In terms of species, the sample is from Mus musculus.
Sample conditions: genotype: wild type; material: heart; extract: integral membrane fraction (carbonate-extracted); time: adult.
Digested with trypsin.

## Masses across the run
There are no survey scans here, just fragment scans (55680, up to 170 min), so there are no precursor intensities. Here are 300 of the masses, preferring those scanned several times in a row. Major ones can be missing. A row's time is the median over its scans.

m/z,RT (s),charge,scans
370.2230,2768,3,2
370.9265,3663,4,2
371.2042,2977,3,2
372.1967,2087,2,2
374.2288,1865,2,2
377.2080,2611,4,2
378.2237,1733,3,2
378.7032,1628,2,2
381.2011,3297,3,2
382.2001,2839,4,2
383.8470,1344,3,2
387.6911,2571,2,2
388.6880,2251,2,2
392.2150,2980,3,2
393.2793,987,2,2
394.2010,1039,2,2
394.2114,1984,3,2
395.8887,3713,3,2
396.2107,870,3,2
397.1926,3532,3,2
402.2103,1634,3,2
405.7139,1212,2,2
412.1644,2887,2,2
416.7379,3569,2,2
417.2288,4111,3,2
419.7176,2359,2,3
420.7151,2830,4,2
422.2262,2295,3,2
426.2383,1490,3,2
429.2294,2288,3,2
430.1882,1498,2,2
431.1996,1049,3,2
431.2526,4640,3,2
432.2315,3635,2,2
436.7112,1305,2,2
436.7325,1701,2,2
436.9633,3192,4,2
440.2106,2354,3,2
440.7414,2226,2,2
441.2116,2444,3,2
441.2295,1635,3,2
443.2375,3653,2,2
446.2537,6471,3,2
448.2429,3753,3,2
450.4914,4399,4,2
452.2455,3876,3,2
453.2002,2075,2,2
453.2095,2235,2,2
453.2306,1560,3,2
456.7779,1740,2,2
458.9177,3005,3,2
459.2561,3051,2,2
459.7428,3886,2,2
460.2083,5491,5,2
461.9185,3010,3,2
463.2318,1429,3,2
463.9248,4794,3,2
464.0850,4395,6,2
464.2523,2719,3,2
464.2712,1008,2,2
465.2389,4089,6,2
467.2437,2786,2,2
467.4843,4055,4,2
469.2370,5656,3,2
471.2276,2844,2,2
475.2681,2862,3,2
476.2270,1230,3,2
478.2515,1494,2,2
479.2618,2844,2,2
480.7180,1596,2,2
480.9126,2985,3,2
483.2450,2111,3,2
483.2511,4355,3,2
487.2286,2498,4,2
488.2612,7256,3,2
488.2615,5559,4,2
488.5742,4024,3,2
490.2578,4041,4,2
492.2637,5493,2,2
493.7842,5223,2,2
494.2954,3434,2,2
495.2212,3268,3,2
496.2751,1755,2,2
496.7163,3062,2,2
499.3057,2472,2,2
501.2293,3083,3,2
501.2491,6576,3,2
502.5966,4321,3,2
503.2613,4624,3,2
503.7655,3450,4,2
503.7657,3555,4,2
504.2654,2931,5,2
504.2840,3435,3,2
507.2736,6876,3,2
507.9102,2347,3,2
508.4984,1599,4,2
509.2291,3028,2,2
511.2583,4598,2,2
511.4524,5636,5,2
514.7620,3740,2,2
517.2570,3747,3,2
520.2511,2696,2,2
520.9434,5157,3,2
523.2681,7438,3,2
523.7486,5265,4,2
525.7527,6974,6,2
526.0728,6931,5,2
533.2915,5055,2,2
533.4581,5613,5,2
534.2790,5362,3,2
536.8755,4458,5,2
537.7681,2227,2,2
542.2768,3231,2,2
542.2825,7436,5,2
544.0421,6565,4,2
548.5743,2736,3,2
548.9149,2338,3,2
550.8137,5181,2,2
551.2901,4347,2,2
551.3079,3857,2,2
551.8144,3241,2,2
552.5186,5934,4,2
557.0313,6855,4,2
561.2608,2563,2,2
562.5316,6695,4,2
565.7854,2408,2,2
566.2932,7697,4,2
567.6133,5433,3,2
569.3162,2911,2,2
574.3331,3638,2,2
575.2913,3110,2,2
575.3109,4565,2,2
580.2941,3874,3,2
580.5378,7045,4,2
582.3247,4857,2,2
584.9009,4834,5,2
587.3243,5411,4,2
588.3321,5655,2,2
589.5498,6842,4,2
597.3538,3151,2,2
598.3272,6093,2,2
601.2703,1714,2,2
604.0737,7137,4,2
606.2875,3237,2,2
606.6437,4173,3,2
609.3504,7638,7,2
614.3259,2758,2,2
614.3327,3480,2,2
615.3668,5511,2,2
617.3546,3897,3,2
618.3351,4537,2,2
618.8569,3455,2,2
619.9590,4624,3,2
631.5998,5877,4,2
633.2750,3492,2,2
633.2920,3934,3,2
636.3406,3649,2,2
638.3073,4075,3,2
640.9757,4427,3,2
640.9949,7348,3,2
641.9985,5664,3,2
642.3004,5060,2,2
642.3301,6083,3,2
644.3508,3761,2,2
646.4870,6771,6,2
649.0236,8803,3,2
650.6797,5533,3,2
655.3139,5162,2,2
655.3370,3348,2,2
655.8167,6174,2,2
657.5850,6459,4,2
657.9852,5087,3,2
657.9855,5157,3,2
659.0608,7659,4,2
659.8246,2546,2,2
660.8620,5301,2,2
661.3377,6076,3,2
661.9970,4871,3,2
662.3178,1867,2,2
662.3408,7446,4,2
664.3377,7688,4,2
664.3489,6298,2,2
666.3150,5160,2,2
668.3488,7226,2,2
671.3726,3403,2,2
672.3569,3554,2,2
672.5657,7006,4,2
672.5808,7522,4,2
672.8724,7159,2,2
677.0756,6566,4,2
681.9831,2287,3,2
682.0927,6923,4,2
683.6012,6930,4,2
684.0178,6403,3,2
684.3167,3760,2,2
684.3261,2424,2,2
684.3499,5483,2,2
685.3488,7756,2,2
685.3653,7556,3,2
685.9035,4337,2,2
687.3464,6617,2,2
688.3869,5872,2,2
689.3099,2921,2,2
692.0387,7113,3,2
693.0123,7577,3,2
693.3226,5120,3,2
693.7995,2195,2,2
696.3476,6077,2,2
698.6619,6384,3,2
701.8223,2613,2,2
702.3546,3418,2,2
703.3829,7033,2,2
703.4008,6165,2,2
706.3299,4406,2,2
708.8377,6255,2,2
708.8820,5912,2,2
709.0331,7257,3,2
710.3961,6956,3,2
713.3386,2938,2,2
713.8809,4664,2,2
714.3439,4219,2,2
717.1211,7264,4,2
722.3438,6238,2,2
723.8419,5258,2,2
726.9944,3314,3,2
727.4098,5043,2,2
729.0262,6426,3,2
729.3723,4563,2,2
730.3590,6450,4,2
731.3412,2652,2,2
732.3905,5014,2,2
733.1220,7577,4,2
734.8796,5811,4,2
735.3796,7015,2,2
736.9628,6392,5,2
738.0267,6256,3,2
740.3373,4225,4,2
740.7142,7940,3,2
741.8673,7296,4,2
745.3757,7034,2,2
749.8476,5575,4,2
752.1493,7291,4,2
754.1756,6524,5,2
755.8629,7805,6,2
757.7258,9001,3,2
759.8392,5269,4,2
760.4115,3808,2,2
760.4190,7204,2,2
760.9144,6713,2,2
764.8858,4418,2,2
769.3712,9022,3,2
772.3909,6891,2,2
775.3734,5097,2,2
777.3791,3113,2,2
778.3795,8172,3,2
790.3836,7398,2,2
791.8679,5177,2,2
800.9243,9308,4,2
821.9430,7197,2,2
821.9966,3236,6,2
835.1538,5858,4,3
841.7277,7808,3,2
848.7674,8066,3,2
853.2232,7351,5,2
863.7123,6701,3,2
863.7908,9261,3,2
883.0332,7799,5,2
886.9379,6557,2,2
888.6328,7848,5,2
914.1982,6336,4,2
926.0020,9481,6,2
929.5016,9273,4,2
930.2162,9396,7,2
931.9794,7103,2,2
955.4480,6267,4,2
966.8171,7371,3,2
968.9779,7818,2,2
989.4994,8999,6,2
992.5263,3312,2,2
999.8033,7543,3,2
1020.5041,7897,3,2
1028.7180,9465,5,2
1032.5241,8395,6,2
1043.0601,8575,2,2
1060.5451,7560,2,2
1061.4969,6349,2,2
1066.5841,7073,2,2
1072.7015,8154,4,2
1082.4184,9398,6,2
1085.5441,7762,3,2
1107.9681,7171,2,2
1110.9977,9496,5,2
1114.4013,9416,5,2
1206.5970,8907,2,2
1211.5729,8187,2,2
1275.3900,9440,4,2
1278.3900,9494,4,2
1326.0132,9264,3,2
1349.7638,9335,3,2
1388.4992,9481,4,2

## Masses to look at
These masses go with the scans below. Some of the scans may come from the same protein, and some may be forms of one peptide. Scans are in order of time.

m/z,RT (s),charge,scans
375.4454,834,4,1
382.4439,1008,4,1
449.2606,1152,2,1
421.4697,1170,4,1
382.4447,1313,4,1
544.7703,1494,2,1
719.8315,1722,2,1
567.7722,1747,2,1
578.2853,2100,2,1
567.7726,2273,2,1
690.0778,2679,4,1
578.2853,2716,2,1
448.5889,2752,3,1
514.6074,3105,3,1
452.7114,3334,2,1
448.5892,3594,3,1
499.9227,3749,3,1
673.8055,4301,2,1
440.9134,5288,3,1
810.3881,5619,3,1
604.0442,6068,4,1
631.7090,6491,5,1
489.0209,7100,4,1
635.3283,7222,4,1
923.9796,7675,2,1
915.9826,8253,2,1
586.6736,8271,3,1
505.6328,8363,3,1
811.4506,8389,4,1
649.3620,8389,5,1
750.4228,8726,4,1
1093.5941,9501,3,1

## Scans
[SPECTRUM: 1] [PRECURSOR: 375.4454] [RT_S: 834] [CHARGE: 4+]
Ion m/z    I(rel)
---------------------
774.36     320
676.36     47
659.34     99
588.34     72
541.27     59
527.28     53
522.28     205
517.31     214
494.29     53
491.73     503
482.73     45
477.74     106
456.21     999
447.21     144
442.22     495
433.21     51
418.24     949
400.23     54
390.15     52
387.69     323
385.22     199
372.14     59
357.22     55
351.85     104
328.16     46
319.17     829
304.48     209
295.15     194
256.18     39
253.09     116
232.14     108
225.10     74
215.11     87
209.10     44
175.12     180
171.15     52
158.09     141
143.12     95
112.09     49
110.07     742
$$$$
Peptide: RVEHHDHAVVSGR
Confidence in the match: very strong
Source protein: Apoptosis-inducing factor 1, mitochondrial (Aifm1, Q9Z0X1)
Marked peaks: 110.07 immonium H | 112.09 immonium R-NH3 | 158.09 y1-NH3 | 175.12 y1 | 209.10 internal HA | 215.11 y2-NH3 | 225.10 internal HD-CO | 232.14 y2 | 253.09 internal HD | 256.18 b2 | 304.48 b7+++ | 319.17 y3 | 328.16 b8+++ | 357.22 a3 | 385.22 b3 | 387.69 b6++ | 390.15 internal HHD | 400.23 y4-H2O | 418.24 y4 | 442.22 b12+++ | 447.21 b7-H2O++ | 456.21 b7++ | 482.73 b8-H2O++ | 491.73 b8++ | 494.29 a4 | 517.31 y5 | 522.28 b4 | 541.27 b9++ | 588.34 y6 | 659.34 b5 | 774.36 b6

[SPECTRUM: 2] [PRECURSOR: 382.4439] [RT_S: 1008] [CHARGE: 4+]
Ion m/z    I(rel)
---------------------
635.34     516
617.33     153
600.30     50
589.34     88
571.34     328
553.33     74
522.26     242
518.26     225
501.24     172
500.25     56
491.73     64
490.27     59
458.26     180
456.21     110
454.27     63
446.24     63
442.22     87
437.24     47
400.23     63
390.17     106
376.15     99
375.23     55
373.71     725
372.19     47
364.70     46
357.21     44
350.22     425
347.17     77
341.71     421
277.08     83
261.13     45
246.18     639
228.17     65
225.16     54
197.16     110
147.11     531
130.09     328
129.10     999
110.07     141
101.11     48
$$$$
Peptide: RVEHHDHAVVS[Formyl]GR
Confidence in the match: weak
Source protein: Apoptosis-inducing factor 1, mitochondrial (Aifm1, Q9Z0X1), if the peptide is right
Marked peaks: 110.07 immonium H | 347.17 y3 | 446.24 y4 | 456.21 b7++ | 491.73 b8++

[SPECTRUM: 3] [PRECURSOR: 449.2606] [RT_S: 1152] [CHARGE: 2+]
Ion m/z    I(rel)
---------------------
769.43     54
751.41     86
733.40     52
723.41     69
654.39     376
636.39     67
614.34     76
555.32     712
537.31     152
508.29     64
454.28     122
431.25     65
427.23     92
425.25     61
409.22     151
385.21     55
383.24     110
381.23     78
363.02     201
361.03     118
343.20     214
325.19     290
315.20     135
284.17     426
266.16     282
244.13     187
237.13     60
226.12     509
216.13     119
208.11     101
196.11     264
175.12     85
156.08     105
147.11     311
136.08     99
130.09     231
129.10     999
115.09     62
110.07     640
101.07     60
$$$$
Peptide: [Formyl]-SKVTAVHK
Confidence in the match: moderate
Close rivals: S[Formyl]KVTAVHK [very weak]
Too few site-determining ions to place the modification firmly.
Source protein: Isocitrate dehydrogenase [NAD] subunit, mitochondrial (Idh3b, Q91VA7)
Marked peaks (first sequence): 110.07 immonium H | 129.10 y1-H2O | 130.09 y1-NH3 | 147.11 y1 | 216.13 a2 | 226.12 b2-H2O | 237.13 internal VH | 244.13 b2 | 266.16 y2-H2O | 284.17 y2 | 315.20 a3 | 325.19 b3-H2O | 343.20 b3 | 383.24 y3 | 409.22 internal TAVH | 454.28 y4 | 537.31 y5-H2O | 555.32 y5 | 614.34 b6 | 636.39 y6-H2O | 654.39 y6 | 723.41 a7 | 733.40 b7-H2O | 751.41 b7

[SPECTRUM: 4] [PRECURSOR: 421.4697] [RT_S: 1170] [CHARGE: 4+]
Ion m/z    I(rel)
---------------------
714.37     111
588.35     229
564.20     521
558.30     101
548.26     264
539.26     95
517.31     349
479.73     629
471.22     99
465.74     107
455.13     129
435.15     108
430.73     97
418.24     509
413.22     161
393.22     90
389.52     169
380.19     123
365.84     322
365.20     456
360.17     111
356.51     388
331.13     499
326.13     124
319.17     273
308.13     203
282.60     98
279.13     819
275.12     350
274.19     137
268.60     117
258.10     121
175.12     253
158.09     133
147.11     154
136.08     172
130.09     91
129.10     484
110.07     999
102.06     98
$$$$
Peptide: [Formyl]-RRVEHHDHAVVSGR
Confidence in the match: very weak
Source protein: Apoptosis-inducing factor 1, mitochondrial (Aifm1, Q9Z0X1), if the peptide is right
Marked peaks: 102.06 immonium E | 110.07 immonium H | 158.09 y1-NH3 | 175.12 y1 | 275.12 internal HH | 319.17 y3 | 365.84 b8+++ | 389.52 b9+++ | 418.24 y4 | 471.22 b7-NH3++ | 479.73 b7++ | 517.31 y5 | 539.26 b8-H2O++ | 548.26 b8++ | 588.35 y6

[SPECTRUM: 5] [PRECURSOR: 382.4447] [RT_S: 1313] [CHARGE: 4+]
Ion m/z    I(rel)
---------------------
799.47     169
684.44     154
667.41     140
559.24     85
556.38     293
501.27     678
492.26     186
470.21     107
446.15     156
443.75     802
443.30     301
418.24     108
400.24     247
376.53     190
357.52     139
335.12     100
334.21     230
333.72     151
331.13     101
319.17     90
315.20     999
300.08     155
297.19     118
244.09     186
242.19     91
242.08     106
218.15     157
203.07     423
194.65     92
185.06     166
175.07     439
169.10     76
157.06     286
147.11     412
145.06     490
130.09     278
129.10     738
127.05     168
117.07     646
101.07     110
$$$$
Peptide: [Formyl]-RVEHHDHAVVSGR
Confidence in the match: very weak
Close rivals: DSSGHTKYVYKNK [very weak]
More than one peptide fits the precursor and some of the fragments.
Source protein: Apoptosis-inducing factor 1, mitochondrial (Aifm1, Q9Z0X1), if the peptide is right
Marked peaks (first sequence): 319.17 y3 | 400.24 y4-H2O | 418.24 y4 | 470.21 b7++

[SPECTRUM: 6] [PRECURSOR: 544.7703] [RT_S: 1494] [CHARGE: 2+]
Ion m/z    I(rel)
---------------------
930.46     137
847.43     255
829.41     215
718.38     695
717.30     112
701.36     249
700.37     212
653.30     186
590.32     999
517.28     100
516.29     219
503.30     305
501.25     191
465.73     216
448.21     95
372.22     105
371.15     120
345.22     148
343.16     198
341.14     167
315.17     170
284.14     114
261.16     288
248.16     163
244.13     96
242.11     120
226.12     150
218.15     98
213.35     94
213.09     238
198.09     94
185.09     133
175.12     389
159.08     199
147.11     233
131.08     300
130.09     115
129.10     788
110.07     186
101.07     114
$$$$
Peptide: SAT[Dehydrated]EQSGTGIR
Confidence in the match: moderate
Close rivals: SATE[Dehydrated]QSGTGIR [very weak]
Too few site-determining ions to place the modification firmly.
Source protein: Apoptosis-inducing factor 1, mitochondrial (Aifm1, Q9Z0X1)
Marked peaks (first sequence): 101.07 immonium Q | 131.08 a2 | 159.08 b2 | 175.12 y1 | 185.09 internal T[Dehydrated]E-CO | 213.09 internal T[Dehydrated]E | 242.11 b3 | 341.14 internal T[Dehydrated]EQ | 343.16 a4 | 345.22 y3 | 371.15 b4 | 465.73 y9++ | 501.25 y10++ | 503.30 y5 | 590.32 y6 | 700.37 y7-H2O | 701.36 y7-NH3 | 718.38 y7 | 829.41 y8-H2O | 847.43 y8 | 930.46 y9

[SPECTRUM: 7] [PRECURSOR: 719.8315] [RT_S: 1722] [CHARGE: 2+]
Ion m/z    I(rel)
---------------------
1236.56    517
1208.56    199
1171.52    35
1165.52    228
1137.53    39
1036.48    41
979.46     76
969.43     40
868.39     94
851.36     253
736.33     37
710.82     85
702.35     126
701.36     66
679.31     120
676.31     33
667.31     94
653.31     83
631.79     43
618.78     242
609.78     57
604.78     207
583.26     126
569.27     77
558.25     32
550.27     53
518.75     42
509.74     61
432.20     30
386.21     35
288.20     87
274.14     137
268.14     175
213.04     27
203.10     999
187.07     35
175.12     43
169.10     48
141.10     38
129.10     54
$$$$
Peptide: [Gln->pyro-Glu]-QRPGQEGDKGEAPS
Confidence in the match: very strong
Source protein: Protoheme IX farnesyltransferase, mitochondrial (Cox10, Q8CFY5)
Marked peaks: 141.10 internal AP-CO | 169.10 internal AP | 187.07 internal EG | 203.10 y2 | 268.14 b2 | 274.14 y3 | 386.21 internal KGEA | 509.74 b10-H2O++ | 518.75 b10++ | 550.27 b5 | 583.26 b11++ | 609.78 b12-H2O++ | 618.78 b12++ | 667.31 b13++ | 679.31 b6 | 710.82 precursor-H2O++ | 736.33 b7 | 851.36 b8 | 979.46 b9 | 1036.48 b10 | 1137.53 a11 | 1165.52 b11 | 1171.52 y12 | 1208.56 a12 | 1236.56 b12

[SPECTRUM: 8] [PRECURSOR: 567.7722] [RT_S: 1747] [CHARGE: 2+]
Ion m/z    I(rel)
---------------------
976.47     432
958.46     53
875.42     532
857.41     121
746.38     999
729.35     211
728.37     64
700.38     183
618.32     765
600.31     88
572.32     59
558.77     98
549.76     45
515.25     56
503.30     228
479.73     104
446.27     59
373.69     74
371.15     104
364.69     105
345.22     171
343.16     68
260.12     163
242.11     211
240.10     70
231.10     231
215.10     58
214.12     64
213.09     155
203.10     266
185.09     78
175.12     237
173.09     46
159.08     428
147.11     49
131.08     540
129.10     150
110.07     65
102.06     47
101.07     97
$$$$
Peptide: SATEQS[Formyl]GTGIR
Confidence in the match: strong
Source protein: Apoptosis-inducing factor 1, mitochondrial (Aifm1, Q9Z0X1)
Marked peaks: 101.07 immonium Q | 102.06 immonium E | 131.08 a2 | 159.08 b2 | 173.09 internal AT | 175.12 y1 | 203.10 internal TE-CO | 213.09 internal TE-H2O | 231.10 internal TE | 242.11 b3-H2O | 260.12 b3 | 345.22 y3 | 364.69 y7-H2O++ | 371.15 b4-H2O | 373.69 y7++ | 446.27 y4 | 479.73 y9-H2O++ | 503.30 y5 | 515.25 y10-H2O++ | 558.77 precursor-H2O++ | 600.31 y6-H2O | 618.32 y6 | 728.37 y7-H2O | 729.35 y7-NH3 | 746.38 y7 | 857.41 y8-H2O | 875.42 y8 | 958.46 y9-H2O | 976.47 y9

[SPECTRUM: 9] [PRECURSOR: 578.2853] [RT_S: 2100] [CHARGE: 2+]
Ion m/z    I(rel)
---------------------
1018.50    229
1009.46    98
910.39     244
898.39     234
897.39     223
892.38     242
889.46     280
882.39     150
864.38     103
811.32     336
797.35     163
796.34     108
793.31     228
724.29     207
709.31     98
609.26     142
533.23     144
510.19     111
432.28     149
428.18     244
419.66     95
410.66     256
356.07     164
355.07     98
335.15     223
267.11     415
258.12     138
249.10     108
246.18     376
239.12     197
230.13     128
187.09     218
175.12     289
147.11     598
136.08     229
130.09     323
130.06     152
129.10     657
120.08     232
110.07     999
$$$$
Peptide: HES[Formyl]QVDSVVK
Confidence in the match: strong
Source protein: Receptor expression-enhancing protein (Reep5, G3X8R0)
Marked peaks: 110.07 immonium H | 129.10 y1-H2O | 130.09 y1-NH3 | 147.11 y1 | 239.12 a2 | 246.18 y2 | 249.10 b2-H2O | 267.11 b2 | 432.28 y4 | 510.19 b4 | 609.26 b5 | 724.29 b6 | 793.31 b7-H2O | 811.32 b7 | 882.39 a8 | 889.46 y8 | 892.38 b8-H2O | 910.39 b8 | 1009.46 b9 | 1018.50 y9

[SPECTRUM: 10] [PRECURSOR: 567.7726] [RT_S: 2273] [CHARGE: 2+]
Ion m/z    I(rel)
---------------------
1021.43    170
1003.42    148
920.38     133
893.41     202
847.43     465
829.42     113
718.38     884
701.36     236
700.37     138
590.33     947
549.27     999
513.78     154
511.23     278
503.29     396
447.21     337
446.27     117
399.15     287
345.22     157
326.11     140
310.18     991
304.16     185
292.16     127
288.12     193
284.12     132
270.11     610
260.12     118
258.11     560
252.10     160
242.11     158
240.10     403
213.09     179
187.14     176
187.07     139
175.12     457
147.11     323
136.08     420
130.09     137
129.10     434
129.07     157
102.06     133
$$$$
The same precursor as scan 8, but 9 min later. A modification may sit on another residue here, which would move the fragments between the two sites. Shared peaks include that scan's y1, y3, y4 and y5.
Peptide: [Formyl]-SATEQSGTGIR
Confidence in the match: moderate
Close rivals: S[Formyl]ATEQSGTGIR [very weak]
Too few site-determining ions to place the modification firmly.
Source protein: Apoptosis-inducing factor 1, mitochondrial (Aifm1, Q9Z0X1)
Marked peaks (first sequence): 102.06 immonium E | 175.12 y1 | 187.07 b2 | 240.10 internal EQ-H2O | 258.11 internal EQ | 260.12 a3 | 270.11 b3-H2O | 288.12 b3 | 345.22 y3 | 399.15 b4-H2O | 446.27 y4 | 503.29 y5 | 590.33 y6 | 700.37 y7-H2O | 701.36 y7-NH3 | 718.38 y7 | 829.42 y8-H2O | 847.43 y8

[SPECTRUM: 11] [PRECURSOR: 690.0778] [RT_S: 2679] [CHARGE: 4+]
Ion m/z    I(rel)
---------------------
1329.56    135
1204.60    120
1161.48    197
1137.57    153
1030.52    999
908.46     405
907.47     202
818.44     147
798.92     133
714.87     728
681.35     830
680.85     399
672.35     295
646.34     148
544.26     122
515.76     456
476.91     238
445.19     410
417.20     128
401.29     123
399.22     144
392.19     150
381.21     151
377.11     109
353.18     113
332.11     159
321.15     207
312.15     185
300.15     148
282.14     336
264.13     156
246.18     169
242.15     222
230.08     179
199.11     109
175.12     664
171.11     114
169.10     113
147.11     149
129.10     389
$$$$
Peptide: GGDM[Oxidation]SEEKPVDPAPTTVPDGENKKDK
Confidence in the match: strong
Source protein: Thioredoxin-related transmembrane protein 2 (Tmx2, Q9D710)
Marked peaks: 129.10 y1-H2O | 147.11 y1 | 230.08 b3 | 282.14 internal PTT-H2O | 300.15 internal PTT | 312.15 internal PVD | 377.11 b4 | 381.21 y6++ | 399.22 internal PTTV | 476.91 y13+++ | 515.76 y9++ | 714.87 y13++ | 798.92 y15++ | 818.44 y7 | 1030.52 y9 | 1161.48 b11 | 1329.56 b13

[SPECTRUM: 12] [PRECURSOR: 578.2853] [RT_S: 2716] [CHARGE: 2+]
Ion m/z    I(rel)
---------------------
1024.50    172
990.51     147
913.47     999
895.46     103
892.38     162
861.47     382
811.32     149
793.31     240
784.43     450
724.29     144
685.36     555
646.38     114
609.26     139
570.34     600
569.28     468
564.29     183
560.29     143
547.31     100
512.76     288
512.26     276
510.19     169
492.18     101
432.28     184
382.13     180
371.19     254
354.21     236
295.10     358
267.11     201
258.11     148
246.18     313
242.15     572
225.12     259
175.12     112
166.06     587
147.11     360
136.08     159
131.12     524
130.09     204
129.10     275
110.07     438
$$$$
The same precursor as scan 9, but 10 min later. A modification may sit on another residue here, which would move the fragments between the two sites. Shared peaks include scan 9's b4, b5, b6, b7, y1, y2 and y4.
Peptide: [Formyl]-HESQVDSVVK
Confidence in the match: strong
Source protein: Receptor expression-enhancing protein (Reep5, G3X8R0)
Marked peaks: 110.07 immonium H | 129.10 y1-H2O | 130.09 y1-NH3 | 147.11 y1 | 166.06 b1 | 246.18 y2 | 267.11 a2 | 295.10 b2 | 382.13 b3 | 432.28 y4 | 492.18 b4-H2O | 510.19 b4 | 547.31 y5 | 569.28 precursor-H2O++ | 609.26 b5 | 646.38 y6 | 724.29 b6 | 793.31 b7-H2O | 811.32 b7 | 861.47 y8 | 892.38 b8-H2O | 990.51 y9

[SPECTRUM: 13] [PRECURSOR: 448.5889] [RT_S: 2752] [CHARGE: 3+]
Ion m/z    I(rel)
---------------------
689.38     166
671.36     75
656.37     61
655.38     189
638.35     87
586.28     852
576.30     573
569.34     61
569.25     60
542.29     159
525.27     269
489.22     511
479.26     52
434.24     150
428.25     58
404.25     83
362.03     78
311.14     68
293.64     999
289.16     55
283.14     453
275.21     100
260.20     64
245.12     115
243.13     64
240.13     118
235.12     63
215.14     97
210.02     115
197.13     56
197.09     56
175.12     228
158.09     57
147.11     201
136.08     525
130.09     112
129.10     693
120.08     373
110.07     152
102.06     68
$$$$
Peptide: KAT[Formyl]VNLLGDEKK
Confidence in the match: moderate
Close rivals: [Formyl]-KATVNLLGDEKK [very weak]
Too few site-determining ions to place the modification firmly.
Source protein: Receptor expression-enhancing protein (Reep5, G3X8R0)
Marked peaks (first sequence): 102.06 immonium E | 129.10 y1-H2O | 130.09 y1-NH3 | 147.11 y1 | 275.21 y2 | 428.25 b4 | 525.27 b5-NH3 | 542.29 b5 | 576.30 y5 | 638.35 b6-NH3 | 655.38 b6 | 689.38 y6

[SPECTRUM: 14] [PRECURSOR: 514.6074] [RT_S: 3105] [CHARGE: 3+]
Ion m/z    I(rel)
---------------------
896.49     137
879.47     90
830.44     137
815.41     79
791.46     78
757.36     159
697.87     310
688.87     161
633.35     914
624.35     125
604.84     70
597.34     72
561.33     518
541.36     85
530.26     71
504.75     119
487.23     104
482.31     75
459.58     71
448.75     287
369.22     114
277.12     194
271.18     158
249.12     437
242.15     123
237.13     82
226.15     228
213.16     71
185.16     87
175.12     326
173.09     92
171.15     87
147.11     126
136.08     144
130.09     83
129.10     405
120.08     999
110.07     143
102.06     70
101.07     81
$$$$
Peptide: FEGSPKPEEPLRR
Confidence in the match: very strong
Source protein: Neutral cholesterol ester hydrolase 1 (Nceh1, Q8BLF1)
Marked peaks: 102.06 immonium E | 120.08 immonium F | 175.12 y1 | 226.15 internal PK | 249.12 a2 | 271.18 y4++ | 277.12 b2 | 448.75 y7++ | 541.36 y4 | 561.33 y9++ | 604.84 y10++ | 624.35 y11-H2O++ | 633.35 y11++ | 688.87 y12-H2O++ | 697.87 y12++ | 879.47 y7-NH3 | 896.49 y7

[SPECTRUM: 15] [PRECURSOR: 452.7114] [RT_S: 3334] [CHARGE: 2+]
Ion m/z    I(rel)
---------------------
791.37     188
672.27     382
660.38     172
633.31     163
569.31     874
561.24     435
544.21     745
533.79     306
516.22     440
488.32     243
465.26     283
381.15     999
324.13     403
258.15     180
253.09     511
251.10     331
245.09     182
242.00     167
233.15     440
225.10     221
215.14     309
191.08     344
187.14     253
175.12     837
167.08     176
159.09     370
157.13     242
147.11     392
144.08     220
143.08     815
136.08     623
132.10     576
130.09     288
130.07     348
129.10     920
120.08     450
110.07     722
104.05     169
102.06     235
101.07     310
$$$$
Peptide: [Formyl]-SHAGYQTI
Confidence in the match: weak
Close rivals: S[Formyl]HAGYQTI [very weak]
Too few site-determining ions to place the modification firmly.
Source protein: Lysosome-associated membrane glycoprotein 1 (Lamp1, P11438)
Marked peaks (first sequence): 101.07 immonium Q | 110.07 immonium H | 132.10 y1 | 136.08 immonium Y | 215.14 y2-H2O | 225.10 a2 | 233.15 y2 | 253.09 b2 | 324.13 b3 | 381.15 b4 | 516.22 a5 | 544.21 b5 | 672.27 b6

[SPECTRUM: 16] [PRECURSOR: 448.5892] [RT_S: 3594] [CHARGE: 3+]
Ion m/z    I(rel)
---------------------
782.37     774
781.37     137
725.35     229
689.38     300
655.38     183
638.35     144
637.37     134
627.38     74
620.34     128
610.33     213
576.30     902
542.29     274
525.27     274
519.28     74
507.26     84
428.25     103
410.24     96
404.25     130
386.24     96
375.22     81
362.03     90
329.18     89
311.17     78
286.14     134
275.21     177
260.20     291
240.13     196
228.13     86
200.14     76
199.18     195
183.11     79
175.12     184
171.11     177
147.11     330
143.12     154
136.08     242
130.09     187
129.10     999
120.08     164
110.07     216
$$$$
Peptide: KAT[Formyl]VNLLGDEKK
Confidence in the match: weak
Close rivals: [Formyl]-KATVNLLGDEKK [very weak]
Too few site-determining ions to place the modification firmly.
Source protein: Receptor expression-enhancing protein (Reep5, G3X8R0)
Marked peaks (first sequence): 129.10 y1-H2O | 130.09 y1-NH3 | 143.12 internal LG-CO | 147.11 y1 | 171.11 internal LG | 183.11 b2-NH3 | 200.14 b2 | 228.13 internal NL | 275.21 y2 | 286.14 internal LGD | 311.17 b3-H2O | 329.18 b3 | 386.24 y3-H2O | 404.25 y3 | 410.24 b4-H2O | 428.25 b4 | 519.28 y4 | 525.27 b5-NH3 | 542.29 b5 | 576.30 y5 | 627.38 a6 | 637.37 b6-H2O | 638.35 b6-NH3 | 655.38 b6 | 689.38 y6

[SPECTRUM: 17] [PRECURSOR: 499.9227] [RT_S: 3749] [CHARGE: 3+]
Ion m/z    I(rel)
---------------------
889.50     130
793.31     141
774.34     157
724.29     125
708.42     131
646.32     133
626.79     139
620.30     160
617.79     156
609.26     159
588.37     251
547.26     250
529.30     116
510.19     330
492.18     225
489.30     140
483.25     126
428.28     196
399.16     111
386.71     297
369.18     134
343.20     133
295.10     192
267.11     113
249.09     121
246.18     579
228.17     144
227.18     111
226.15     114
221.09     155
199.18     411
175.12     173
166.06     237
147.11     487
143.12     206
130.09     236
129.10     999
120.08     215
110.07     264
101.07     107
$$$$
Against scan 9, this peptide measures about 342.19 Da heavier. Recurring here: scan 9's b4, b5, b6, y1 and y2.
Peptide: [Formyl]-HESQVDSVVKDVK
Confidence in the match: moderate
Close rivals: HES[Formyl]QVDSVVKDVK [very weak]
Too few site-determining ions to place the modification firmly.
Source protein: Receptor expression-enhancing protein (Reep5, G3X8R0)
Marked peaks (first sequence): 101.07 immonium Q | 110.07 immonium H | 129.10 y1-H2O | 130.09 y1-NH3 | 147.11 y1 | 166.06 b1 | 228.17 y2-H2O | 246.18 y2 | 267.11 a2 | 295.10 b2 | 343.20 y3-H2O | 489.30 y4 | 492.18 b4-H2O | 510.19 b4 | 588.37 y5 | 609.26 b5 | 617.79 b11-H2O++ | 626.79 b11++ | 724.29 b6 | 793.31 b7-H2O | 889.50 y8

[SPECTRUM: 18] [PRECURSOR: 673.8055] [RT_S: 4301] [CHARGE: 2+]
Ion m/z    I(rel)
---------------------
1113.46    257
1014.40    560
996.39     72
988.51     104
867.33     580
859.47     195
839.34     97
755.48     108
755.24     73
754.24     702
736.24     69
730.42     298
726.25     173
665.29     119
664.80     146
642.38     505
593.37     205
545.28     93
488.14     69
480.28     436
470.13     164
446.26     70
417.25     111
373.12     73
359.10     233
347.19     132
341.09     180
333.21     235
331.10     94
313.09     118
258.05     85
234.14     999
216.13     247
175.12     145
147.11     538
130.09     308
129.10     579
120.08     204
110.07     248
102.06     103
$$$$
Peptide: C[Carbamidomethyl]N[Ammonia-loss]TEEHIFVSK
Confidence in the match: strong
Source protein: Lysosome-associated membrane glycoprotein 1 (Lamp1, P11438)
Marked peaks: 102.06 immonium E | 110.07 immonium H | 120.08 immonium F | 129.10 y1-H2O | 130.09 y1-NH3 | 147.11 y1 | 216.13 y2-H2O | 234.14 y2 | 258.05 b2 | 331.10 a3 | 333.21 y3 | 341.09 b3-H2O | 359.10 b3 | 470.13 b4-H2O | 480.28 y4 | 488.14 b4 | 545.28 y9++ | 593.37 y5 | 664.80 precursor-H2O++ | 665.29 precursor-NH3++ | 726.25 a6 | 730.42 y6 | 736.24 b6-H2O | 754.24 b6 | 839.34 a7 | 859.47 y7 | 867.33 b7 | 988.51 y8 | 996.39 b8-H2O | 1014.40 b8 | 1113.46 b9

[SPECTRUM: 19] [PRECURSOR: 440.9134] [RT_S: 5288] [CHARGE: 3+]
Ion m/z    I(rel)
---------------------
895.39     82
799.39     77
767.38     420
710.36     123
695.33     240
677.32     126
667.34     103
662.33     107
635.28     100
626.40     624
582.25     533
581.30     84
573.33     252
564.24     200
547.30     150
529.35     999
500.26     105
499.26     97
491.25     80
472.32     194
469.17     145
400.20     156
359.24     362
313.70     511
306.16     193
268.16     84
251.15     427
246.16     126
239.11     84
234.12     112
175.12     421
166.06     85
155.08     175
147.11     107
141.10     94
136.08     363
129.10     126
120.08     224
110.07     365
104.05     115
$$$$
Peptide: LHTDDLPGILAR
Confidence in the match: very strong
Source protein: Protoheme IX farnesyltransferase, mitochondrial (Cox10, Q8CFY5)
Marked peaks: 110.07 immonium H | 155.08 internal PG | 175.12 y1 | 239.11 internal HT | 246.16 y2 | 251.15 b2 | 268.16 internal LPG | 313.70 y6++ | 359.24 y3 | 469.17 internal HTDD | 472.32 y4 | 529.35 y5 | 564.24 b5-H2O | 582.25 b5 | 626.40 y6 | 667.34 a6 | 677.32 b6-H2O | 695.33 b6

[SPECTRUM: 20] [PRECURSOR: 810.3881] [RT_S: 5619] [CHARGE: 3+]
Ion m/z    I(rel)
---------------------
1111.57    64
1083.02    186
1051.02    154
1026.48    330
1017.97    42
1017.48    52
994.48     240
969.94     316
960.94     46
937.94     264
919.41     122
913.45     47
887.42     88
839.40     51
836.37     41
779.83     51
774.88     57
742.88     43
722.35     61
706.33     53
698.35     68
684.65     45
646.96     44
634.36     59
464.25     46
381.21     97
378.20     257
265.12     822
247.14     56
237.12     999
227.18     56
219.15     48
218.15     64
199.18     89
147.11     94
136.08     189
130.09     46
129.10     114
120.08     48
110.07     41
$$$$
Peptide: TYILTC[Carbamidomethyl]EHDVLRDDGIM[Oxidation]YAK
Confidence in the match: very strong
Source protein: Neutral cholesterol ester hydrolase 1 (Nceh1, Q8BLF1)
Marked peaks: 110.07 immonium H | 129.10 y1-H2O | 130.09 y1-NH3 | 136.08 immonium Y | 147.11 y1 | 199.18 internal IL-CO | 218.15 y2 | 227.18 internal IL | 237.12 a2 | 265.12 b2 | 378.20 b3 | 381.21 y3 | 464.25 y4-CH4SO | 634.36 y6-CH4SO | 684.65 y17+++ | 698.35 y6 | 722.35 y18+++ | 742.88 y13-CH4SO++ | 774.88 y13++ | 839.40 y14++ | 887.42 y15-CH4SO++ | 919.41 y15++ | 937.94 y16-CH4SO++ | 960.94 y16-H2O++ | 969.94 y16++ | 994.48 y17-CH4SO++ | 1017.48 y17-H2O++ | 1017.97 y17-NH3++ | 1026.48 y17++ | 1051.02 y18-CH4SO++ | 1083.02 y18++

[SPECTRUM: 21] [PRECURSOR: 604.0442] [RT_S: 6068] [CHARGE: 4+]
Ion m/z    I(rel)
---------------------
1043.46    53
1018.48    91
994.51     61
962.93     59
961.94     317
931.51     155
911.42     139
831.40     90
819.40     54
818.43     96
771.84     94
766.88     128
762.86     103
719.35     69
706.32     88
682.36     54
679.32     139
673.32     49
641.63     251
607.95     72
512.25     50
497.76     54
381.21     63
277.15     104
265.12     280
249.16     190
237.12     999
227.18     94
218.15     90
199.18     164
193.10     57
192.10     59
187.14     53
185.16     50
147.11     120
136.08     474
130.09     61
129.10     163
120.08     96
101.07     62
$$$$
Against scan 20, this peptide measures about 15.99 Da lighter. The peaks in common include that scan's b2, y1, y2 and y3. Shifted by that mass, divided by the ion's charge: scan 20's y6 to 682.36, y13++ to 766.88, y14++ to 831.40, y15++ to 911.42, y16++ to 961.94.
Peptide: TYILTC[Carbamidomethyl]EHDVLRDDGIMYAK
Confidence in the match: very strong
Source protein: Neutral cholesterol ester hydrolase 1 (Nceh1, Q8BLF1)
Marked peaks: 129.10 y1-H2O | 130.09 y1-NH3 | 136.08 immonium Y | 147.11 y1 | 199.18 internal IL-CO | 218.15 y2 | 227.18 internal IL | 237.12 a2 | 249.16 internal YI-CO | 265.12 b2 | 277.15 internal YI | 381.21 y3 | 512.25 y4 | 607.95 y15+++ | 641.63 y16+++ | 679.32 y17+++ | 682.36 y6 | 766.88 y13++ | 831.40 y14++ | 911.42 y15++ | 961.94 y16++

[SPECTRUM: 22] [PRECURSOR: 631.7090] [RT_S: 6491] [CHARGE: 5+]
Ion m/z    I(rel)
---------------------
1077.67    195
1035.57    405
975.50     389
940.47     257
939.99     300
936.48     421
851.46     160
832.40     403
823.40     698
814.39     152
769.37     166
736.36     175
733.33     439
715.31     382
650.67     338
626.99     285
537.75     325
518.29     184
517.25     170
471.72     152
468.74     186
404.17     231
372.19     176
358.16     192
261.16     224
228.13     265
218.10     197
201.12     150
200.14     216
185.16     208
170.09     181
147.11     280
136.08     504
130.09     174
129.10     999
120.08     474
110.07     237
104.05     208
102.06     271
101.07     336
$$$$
Peptide: EHHLSEVQNMASEEKLEQVLSSMKENK
Confidence in the match: very strong
Source protein: Isocitrate dehydrogenase [NAD] subunit, mitochondrial (Idh3b, Q91VA7)
Marked peaks: 101.07 immonium Q | 102.06 a1 | 104.05 immonium M | 110.07 immonium H | 129.10 y1-H2O | 130.09 y1-NH3 | 147.11 y1 | 200.14 internal VQ-CO | 201.12 internal LS | 228.13 internal VQ | 261.16 y2 | 358.16 b6-H2O++ | 372.19 y3-H2O | 404.17 b3 | 468.74 y8++ | 471.72 b8-H2O++ | 517.25 b4 | 518.29 y4 | 537.75 b9++ | 626.99 y16+++ | 650.67 y17+++ | 715.31 b6-H2O | 733.33 b6 | 736.36 y6 | 814.39 b7-H2O | 823.40 y7 | 832.40 b7 | 936.48 y8 | 939.99 y16++ | 975.50 y17++

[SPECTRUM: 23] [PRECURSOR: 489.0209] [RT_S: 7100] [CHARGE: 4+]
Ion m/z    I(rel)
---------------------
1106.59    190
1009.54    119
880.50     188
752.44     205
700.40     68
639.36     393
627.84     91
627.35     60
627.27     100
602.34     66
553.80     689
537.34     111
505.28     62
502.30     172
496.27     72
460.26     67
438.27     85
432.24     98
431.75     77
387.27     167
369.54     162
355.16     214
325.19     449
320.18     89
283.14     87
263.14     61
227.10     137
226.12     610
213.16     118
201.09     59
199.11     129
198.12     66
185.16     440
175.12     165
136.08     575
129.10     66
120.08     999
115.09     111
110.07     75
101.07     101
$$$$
Peptide: LVPQVYFPEQIHDVIR
Confidence in the match: very strong
Source protein: Neutral cholesterol ester hydrolase 1 (Nceh1, Q8BLF1)
Marked peaks: 101.07 immonium Q | 110.07 immonium H | 120.08 immonium F | 136.08 immonium Y | 175.12 y1 | 185.16 a2 | 198.12 internal PQ-CO | 199.11 internal PE-CO | 213.16 b2 | 226.12 internal PQ | 227.10 internal PE | 263.14 internal VY | 320.18 y5++ | 325.19 internal VPQ | 355.16 internal PEQ | 369.54 y9+++ | 387.27 y3 | 431.75 y7-H2O++ | 432.24 y7-NH3++ | 438.27 b4 | 496.27 y8-H2O++ | 502.30 y4 | 505.28 y8++ | 537.34 b5 | 553.80 y9++ | 639.36 y5 | 700.40 b6 | 752.44 y6 | 880.50 y7 | 1009.54 y8 | 1106.59 y9

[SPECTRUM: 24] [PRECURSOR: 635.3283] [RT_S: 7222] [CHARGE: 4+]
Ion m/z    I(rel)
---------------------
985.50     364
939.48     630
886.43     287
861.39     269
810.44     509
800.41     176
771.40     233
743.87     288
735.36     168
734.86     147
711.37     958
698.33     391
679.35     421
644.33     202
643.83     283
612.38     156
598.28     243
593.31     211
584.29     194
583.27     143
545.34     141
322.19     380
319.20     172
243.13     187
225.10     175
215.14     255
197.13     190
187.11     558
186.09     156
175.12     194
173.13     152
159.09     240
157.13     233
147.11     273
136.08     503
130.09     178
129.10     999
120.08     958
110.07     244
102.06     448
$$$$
Peptide: KPNEELVELEATSIVDHSLDTAK
Confidence in the match: very strong
Source protein: Protoheme IX farnesyltransferase, mitochondrial (Cox10, Q8CFY5)
Marked peaks: 102.06 immonium E | 110.07 immonium H | 129.10 y1-H2O | 130.09 y1-NH3 | 147.11 y1 | 215.14 internal EL-CO | 225.10 internal HS | 243.13 internal EL | 319.20 y3 | 322.19 b3-H2O | 583.27 internal PNEEL | 593.31 y11++ | 598.28 b5 | 643.83 y12++ | 679.35 y13++ | 711.37 b6 | 734.86 y14-H2O++ | 735.36 y14-NH3++ | 743.87 y14++ | 771.40 y7 | 800.41 y15++ | 810.44 b7 | 886.43 y8 | 939.48 b8 | 985.50 y9

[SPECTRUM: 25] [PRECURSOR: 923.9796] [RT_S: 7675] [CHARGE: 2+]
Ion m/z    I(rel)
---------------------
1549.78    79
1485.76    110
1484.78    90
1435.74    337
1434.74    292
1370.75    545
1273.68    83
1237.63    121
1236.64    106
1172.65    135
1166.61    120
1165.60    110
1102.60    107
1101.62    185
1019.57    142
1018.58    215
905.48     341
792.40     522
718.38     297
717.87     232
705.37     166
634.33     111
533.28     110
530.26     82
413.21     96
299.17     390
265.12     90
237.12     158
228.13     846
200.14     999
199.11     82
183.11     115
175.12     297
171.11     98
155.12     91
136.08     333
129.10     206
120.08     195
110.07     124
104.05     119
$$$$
Peptide: NIANPTAM[Oxidation]LLSATNMLR
Confidence in the match: very strong
Source protein: Isocitrate dehydrogenase [NAD] subunit, mitochondrial (Idh3b, Q91VA7)
Marked peaks: 104.05 immonium M | 171.11 internal PT-CO | 175.12 y1 | 199.11 internal PT | 200.14 a2 | 228.13 b2 | 299.17 b3 | 413.21 b4 | 530.26 internal PTAM[Oxidation]L | 533.28 y4 | 634.33 y5 | 705.37 y6 | 717.87 y13++ | 718.38 y13++ isotope | 792.40 y7 | 905.48 y8 | 1018.58 y9 | 1165.60 y10 | 1166.61 y10 isotope | 1172.65 y11-CH4SO | 1236.64 y11 | 1237.63 y11 isotope | 1370.75 y13-CH4SO | 1434.74 y13 | 1435.74 y13 isotope | 1484.78 y14-CH4SO

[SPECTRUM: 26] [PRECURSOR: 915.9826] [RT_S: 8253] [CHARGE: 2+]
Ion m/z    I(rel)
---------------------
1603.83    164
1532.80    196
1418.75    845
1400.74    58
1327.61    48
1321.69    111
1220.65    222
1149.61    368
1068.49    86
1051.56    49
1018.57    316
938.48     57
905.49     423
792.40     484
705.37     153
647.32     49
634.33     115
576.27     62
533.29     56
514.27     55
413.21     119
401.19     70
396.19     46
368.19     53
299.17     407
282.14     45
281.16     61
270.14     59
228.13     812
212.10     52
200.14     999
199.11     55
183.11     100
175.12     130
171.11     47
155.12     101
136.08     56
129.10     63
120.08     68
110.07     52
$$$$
Compared with scan 25, this peptide measures about 15.99 Da lighter. Recurring here: that scan's b4, y1, y4, y5, y6, y7, y8 and y9. Moved by the same mass: scan 25's y10 to 1149.61, y11 to 1220.65, y13 to 1418.75.
Peptide: NIANPTAMLLSATNMLR
Confidence in the match: very strong
Source protein: Isocitrate dehydrogenase [NAD] subunit, mitochondrial (Idh3b, Q91VA7)
Marked peaks: 171.11 internal PT-CO | 175.12 y1 | 199.11 internal PT | 200.14 a2 | 212.10 internal NP | 228.13 b2 | 270.14 internal PTA | 281.16 b3-H2O | 282.14 b3-NH3 | 299.17 b3 | 396.19 b4-NH3 | 401.19 internal PTAM | 413.21 b4 | 514.27 internal PTAML | 533.29 y4 | 634.33 y5 | 705.37 y6 | 792.40 y7 | 905.49 y8 | 1018.57 y9 | 1149.61 y10 | 1220.65 y11 | 1321.69 y12 | 1400.74 y13-H2O | 1418.75 y13 | 1532.80 y14 | 1603.83 y15

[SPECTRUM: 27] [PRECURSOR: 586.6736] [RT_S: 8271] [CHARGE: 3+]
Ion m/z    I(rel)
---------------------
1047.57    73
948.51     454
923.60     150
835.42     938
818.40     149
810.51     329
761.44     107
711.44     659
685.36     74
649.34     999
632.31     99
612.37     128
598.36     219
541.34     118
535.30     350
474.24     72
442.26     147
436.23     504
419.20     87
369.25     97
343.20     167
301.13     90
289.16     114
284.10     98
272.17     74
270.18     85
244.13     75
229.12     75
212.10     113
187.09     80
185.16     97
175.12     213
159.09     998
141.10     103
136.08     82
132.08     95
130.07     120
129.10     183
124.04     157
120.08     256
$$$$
Peptide: DKVVVGIVLWNVFNR
Confidence in the match: very strong
Source protein: Apoptosis-inducing factor 1, mitochondrial (Aifm1, Q9Z0X1)
Marked peaks: 120.08 immonium F | 159.09 immonium W | 175.12 y1 | 244.13 b2 | 270.18 internal VGI | 289.16 y2 | 301.13 internal WN | 343.20 b3 | 369.25 internal VVGI | 419.20 y3-NH3 | 436.23 y3 | 442.26 b4 | 535.30 y4 | 541.34 b5 | 598.36 b6 | 632.31 y5-NH3 | 649.34 y5 | 711.44 b7 | 810.51 b8 | 818.40 y6-NH3 | 835.42 y6 | 923.60 b9 | 948.51 y7 | 1047.57 y8

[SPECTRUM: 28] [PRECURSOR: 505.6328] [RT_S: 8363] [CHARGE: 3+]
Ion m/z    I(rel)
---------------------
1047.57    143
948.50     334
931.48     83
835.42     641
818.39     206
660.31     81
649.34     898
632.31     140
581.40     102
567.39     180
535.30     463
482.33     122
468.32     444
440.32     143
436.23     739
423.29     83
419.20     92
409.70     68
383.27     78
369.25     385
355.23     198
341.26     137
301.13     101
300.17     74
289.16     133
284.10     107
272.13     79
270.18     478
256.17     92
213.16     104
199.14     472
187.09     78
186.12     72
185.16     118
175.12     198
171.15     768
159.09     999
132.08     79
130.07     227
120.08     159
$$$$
Compared with scan 27, this peptide measures about 243.12 Da lighter. Recurring here: that scan's y1, y2, y3, y4, y5, y6, y7 and y8. Shifted by that mass: that scan's b4 to 199.14 (b2 here), b6 to 355.23 (b4 here), b7 to 468.32 (b5 here), b8 to 567.39 (b6 here).
Peptide: VVVGIVLWNVFNR
Confidence in the match: very strong
Source protein: Apoptosis-inducing factor 1, mitochondrial (Aifm1, Q9Z0X1)
Marked peaks: 120.08 immonium F | 159.09 immonium W | 171.15 a2 | 175.12 y1 | 185.16 internal IV-CO | 199.14 b2 | 213.16 internal IV | 256.17 internal VVG | 270.18 internal VGI | 272.13 y2-NH3 | 289.16 y2 | 300.17 internal LW | 301.13 internal WN | 355.23 b4 | 369.25 internal VVGI | 383.27 internal GIVL | 409.70 y6-NH3++ | 419.20 y3-NH3 | 436.23 y3 | 440.32 a5 | 468.32 b5 | 535.30 y4 | 567.39 b6 | 632.31 y5-NH3 | 649.34 y5 | 818.39 y6-NH3 | 835.42 y6 | 931.48 y7-NH3 | 948.50 y7 | 1047.57 y8

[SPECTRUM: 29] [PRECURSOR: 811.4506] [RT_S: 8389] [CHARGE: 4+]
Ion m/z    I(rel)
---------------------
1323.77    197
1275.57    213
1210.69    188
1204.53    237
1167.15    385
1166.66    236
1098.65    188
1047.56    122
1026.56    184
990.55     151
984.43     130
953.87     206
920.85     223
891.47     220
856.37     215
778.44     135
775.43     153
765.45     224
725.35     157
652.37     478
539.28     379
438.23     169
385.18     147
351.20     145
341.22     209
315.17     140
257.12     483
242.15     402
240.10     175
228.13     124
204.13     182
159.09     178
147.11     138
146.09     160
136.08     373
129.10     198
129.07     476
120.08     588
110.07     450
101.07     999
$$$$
Peptide: GAQQVSNLIHSLGLNHHLIALNFIITSFGK
Confidence in the match: strong
Source protein: Neutral cholesterol ester hydrolase 1 (Nceh1, Q8BLF1)
Marked peaks: 101.07 a2 | 110.07 immonium H | 120.08 immonium F | 129.07 b2 | 129.10 y1-H2O | 147.11 y1 | 204.13 y2 | 228.13 internal QV | 240.10 b3-NH3 | 257.12 b3 | 315.17 internal QVS | 351.20 y3 | 385.18 b4 | 438.23 y4 | 539.28 y5 | 652.37 y6 | 765.45 y7 | 1026.56 y9 | 1210.69 y11 | 1323.77 y12
Looks chimeric with: GALVLGYEGWLAGYQMNFETSK/3 at m/z 812.06, with 242.15 b3 | 341.22 b4 | 725.35 y6 | 1204.53 y10 | 1275.57 y11

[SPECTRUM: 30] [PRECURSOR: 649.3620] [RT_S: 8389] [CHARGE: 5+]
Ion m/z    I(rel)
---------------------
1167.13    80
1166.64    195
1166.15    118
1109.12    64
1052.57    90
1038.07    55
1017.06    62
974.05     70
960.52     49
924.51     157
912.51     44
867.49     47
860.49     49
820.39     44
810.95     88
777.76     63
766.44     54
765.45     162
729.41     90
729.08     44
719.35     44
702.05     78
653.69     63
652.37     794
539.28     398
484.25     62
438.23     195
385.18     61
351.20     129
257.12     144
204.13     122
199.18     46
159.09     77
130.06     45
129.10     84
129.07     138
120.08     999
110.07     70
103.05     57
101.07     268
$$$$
Same neutral mass as scan 29, at another charge and at about the same time. The peaks in common include scan 29's b3, b4, y2, y3, y4, y5, y6 and y7.
Peptide: GAQQVSNLIHSLGLNHHLIALNFIITSFGK
Confidence in the match: very strong
Source protein: Neutral cholesterol ester hydrolase 1 (Nceh1, Q8BLF1)
Marked peaks: 101.07 a2 | 110.07 immonium H | 120.08 immonium F | 129.07 b2 | 129.10 y1-H2O | 204.13 y2 | 257.12 b3 | 351.20 y3 | 385.18 b4 | 438.23 y4 | 484.25 b5 | 539.28 y5 | 652.37 y6 | 702.05 b20+++ | 765.45 y7 | 777.76 b22+++ | 912.51 y8 | 960.52 b18++ | 1017.06 b19++ | 1052.57 b20++ | 1109.12 b21++ | 1166.15 b22++ | 1166.64 y21++

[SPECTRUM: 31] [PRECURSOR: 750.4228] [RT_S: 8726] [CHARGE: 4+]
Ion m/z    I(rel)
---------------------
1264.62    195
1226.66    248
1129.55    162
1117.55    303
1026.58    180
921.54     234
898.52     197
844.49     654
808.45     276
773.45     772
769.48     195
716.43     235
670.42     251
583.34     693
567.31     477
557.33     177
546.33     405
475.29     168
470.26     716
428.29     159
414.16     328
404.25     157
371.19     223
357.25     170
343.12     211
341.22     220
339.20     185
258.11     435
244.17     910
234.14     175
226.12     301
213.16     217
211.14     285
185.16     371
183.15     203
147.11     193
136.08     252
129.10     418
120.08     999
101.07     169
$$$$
Peptide: IVQEIPQLLDAAASPLIAEQEVLEALPK
Confidence in the match: very strong
Source protein: Neutral cholesterol ester hydrolase 1 (Nceh1, Q8BLF1)
Marked peaks: 101.07 immonium Q | 129.10 y1-H2O | 147.11 y1 | 183.15 internal IP-CO | 185.16 a2 | 211.14 internal IP | 213.16 b2 | 226.12 internal PQ | 244.17 y2 | 258.11 internal QE | 339.20 internal IPQ | 341.22 b3 | 357.25 y3 | 371.19 internal QEI | 428.29 y4 | 470.26 b4 | 557.33 y5 | 567.31 internal PQLLD | 583.34 b5 | 769.48 y7 | 808.45 b7 | 898.52 y8 | 921.54 b8 | 1026.58 y9 | 1226.66 y11

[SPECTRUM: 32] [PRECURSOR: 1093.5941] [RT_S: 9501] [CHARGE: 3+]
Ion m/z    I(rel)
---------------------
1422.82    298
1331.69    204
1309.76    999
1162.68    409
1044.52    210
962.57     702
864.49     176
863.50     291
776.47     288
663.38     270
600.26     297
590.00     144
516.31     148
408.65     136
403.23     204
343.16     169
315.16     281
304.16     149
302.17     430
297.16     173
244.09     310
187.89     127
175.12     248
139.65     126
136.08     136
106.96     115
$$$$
Peptide: DAGVQEPIYATIGAGVVNTIFTVVSLFLVER
Confidence in the match: strong
Source protein: Solute carrier family 2, facilitated glucose transporter member 3 (Slc2a3, P32037)
Marked peaks: 136.08 immonium Y | 175.12 y1 | 244.09 b3 | 304.16 y2 | 315.16 a4 | 343.16 b4 | 403.23 y3 | 516.31 y4 | 600.26 b6 | 663.38 y5 | 776.47 y6 | 863.50 y7 | 962.57 y8 | 1162.68 y10 | 1309.76 y11 | 1422.82 y12

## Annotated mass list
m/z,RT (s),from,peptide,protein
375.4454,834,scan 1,RVEHHDHAVVSGR,Aifm1
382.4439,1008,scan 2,RVEHHDHAVVS[Formyl]GR (only a guess),"Aifm1, if the peptide is right"
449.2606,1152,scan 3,[Formyl]-SKVTAVHK (site uncertain),Idh3b
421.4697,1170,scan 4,[Formyl]-RRVEHHDHAVVSGR (only a guess),"Aifm1, if the peptide is right"
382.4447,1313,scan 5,[Formyl]-RVEHHDHAVVSGR (only a guess),"Aifm1, if the peptide is right"
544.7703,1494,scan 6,SAT[Dehydrated]EQSGTGIR (site uncertain),Aifm1
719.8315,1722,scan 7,[Gln->pyro-Glu]-QRPGQEGDKGEAPS,Cox10
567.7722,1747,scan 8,SATEQS[Formyl]GTGIR,Aifm1
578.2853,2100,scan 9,HES[Formyl]QVDSVVK,Reep5
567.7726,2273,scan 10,[Formyl]-SATEQSGTGIR (site uncertain),Aifm1
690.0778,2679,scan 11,GGDM[Oxidation]SEEKPVDPAPTTVPDGENKKDK,Tmx2
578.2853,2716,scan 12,[Formyl]-HESQVDSVVK,Reep5
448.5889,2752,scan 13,KAT[Formyl]VNLLGDEKK (site uncertain),Reep5
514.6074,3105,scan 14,FEGSPKPEEPLRR,Nceh1
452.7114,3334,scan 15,[Formyl]-SHAGYQTI (site uncertain),Lamp1
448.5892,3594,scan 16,KAT[Formyl]VNLLGDEKK (site uncertain),Reep5
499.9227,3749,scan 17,[Formyl]-HESQVDSVVKDVK (site uncertain),Reep5
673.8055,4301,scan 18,C[Carbamidomethyl]N[Ammonia-loss]TEEHIFVSK,Lamp1
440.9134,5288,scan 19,LHTDDLPGILAR,Cox10
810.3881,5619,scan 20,TYILTC[Carbamidomethyl]EHDVLRDDGIM[Oxidation]YAK,Nceh1
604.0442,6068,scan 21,TYILTC[Carbamidomethyl]EHDVLRDDGIMYAK,Nceh1
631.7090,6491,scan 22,EHHLSEVQNMASEEKLEQVLSSMKENK,Idh3b
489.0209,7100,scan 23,LVPQVYFPEQIHDVIR,Nceh1
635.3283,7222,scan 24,KPNEELVELEATSIVDHSLDTAK,Cox10
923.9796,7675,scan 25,NIANPTAM[Oxidation]LLSATNMLR,Idh3b
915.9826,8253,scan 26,NIANPTAMLLSATNMLR,Idh3b
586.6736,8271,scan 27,DKVVVGIVLWNVFNR,Aifm1
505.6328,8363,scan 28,VVVGIVLWNVFNR,Aifm1
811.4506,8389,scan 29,GAQQVSNLIHSLGLNHHLIALNFIITSFGK,Nceh1
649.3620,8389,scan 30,GAQQVSNLIHSLGLNHHLIALNFIITSFGK,Nceh1
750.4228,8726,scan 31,IVQEIPQLLDAAASPLIAEQEVLEALPK,Nceh1
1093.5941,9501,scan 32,DAGVQEPIYATIGAGVVNTIFTVVSLFLVER,Slc2a3

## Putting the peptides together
- Scans 1, 6, 8, 10, 27 and 28: 4 peptides of Apoptosis-inducing factor 1, mitochondrial (Aifm1, Q9Z0X1). These scans cover residues 450-462, 518-528 and 569-583 of its 612 residues. Scans 2, 4 and 5 may belong here too.
- Scans 3, 22, 25 and 26: 3 peptides of Isocitrate dehydrogenase [NAD] subunit, mitochondrial (Idh3b, Q91VA7). These scans cover residues 81-107, 210-217 and 317-333 of its 384 residues.
- Scans 7, 19 and 24: 3 peptides of Protoheme IX farnesyltransferase, mitochondrial (Cox10, Q8CFY5). These scans cover residues 112-134, 147-158 and 430-443 of its 443 residues.
- Scans 9, 12, 13, 16 and 17: 3 peptides of Receptor expression-enhancing protein (Reep5, G3X8R0). These scans cover residues 148-160 and 176-187 of its 189 residues.
- Scans 14, 20, 21, 23, 29, 30 and 31: 5 peptides of Neutral cholesterol ester hydrolase 1 (Nceh1, Q8BLF1). These scans cover residues 42-71, 95-107, 149-164 and 312-359 of its 408 residues.
- Scans 15 and 18: 2 peptides of Lysosome-associated membrane glycoprotein 1 (Lamp1, P11438). These scans cover residues 327-337 and 399-406 of its 406 residues.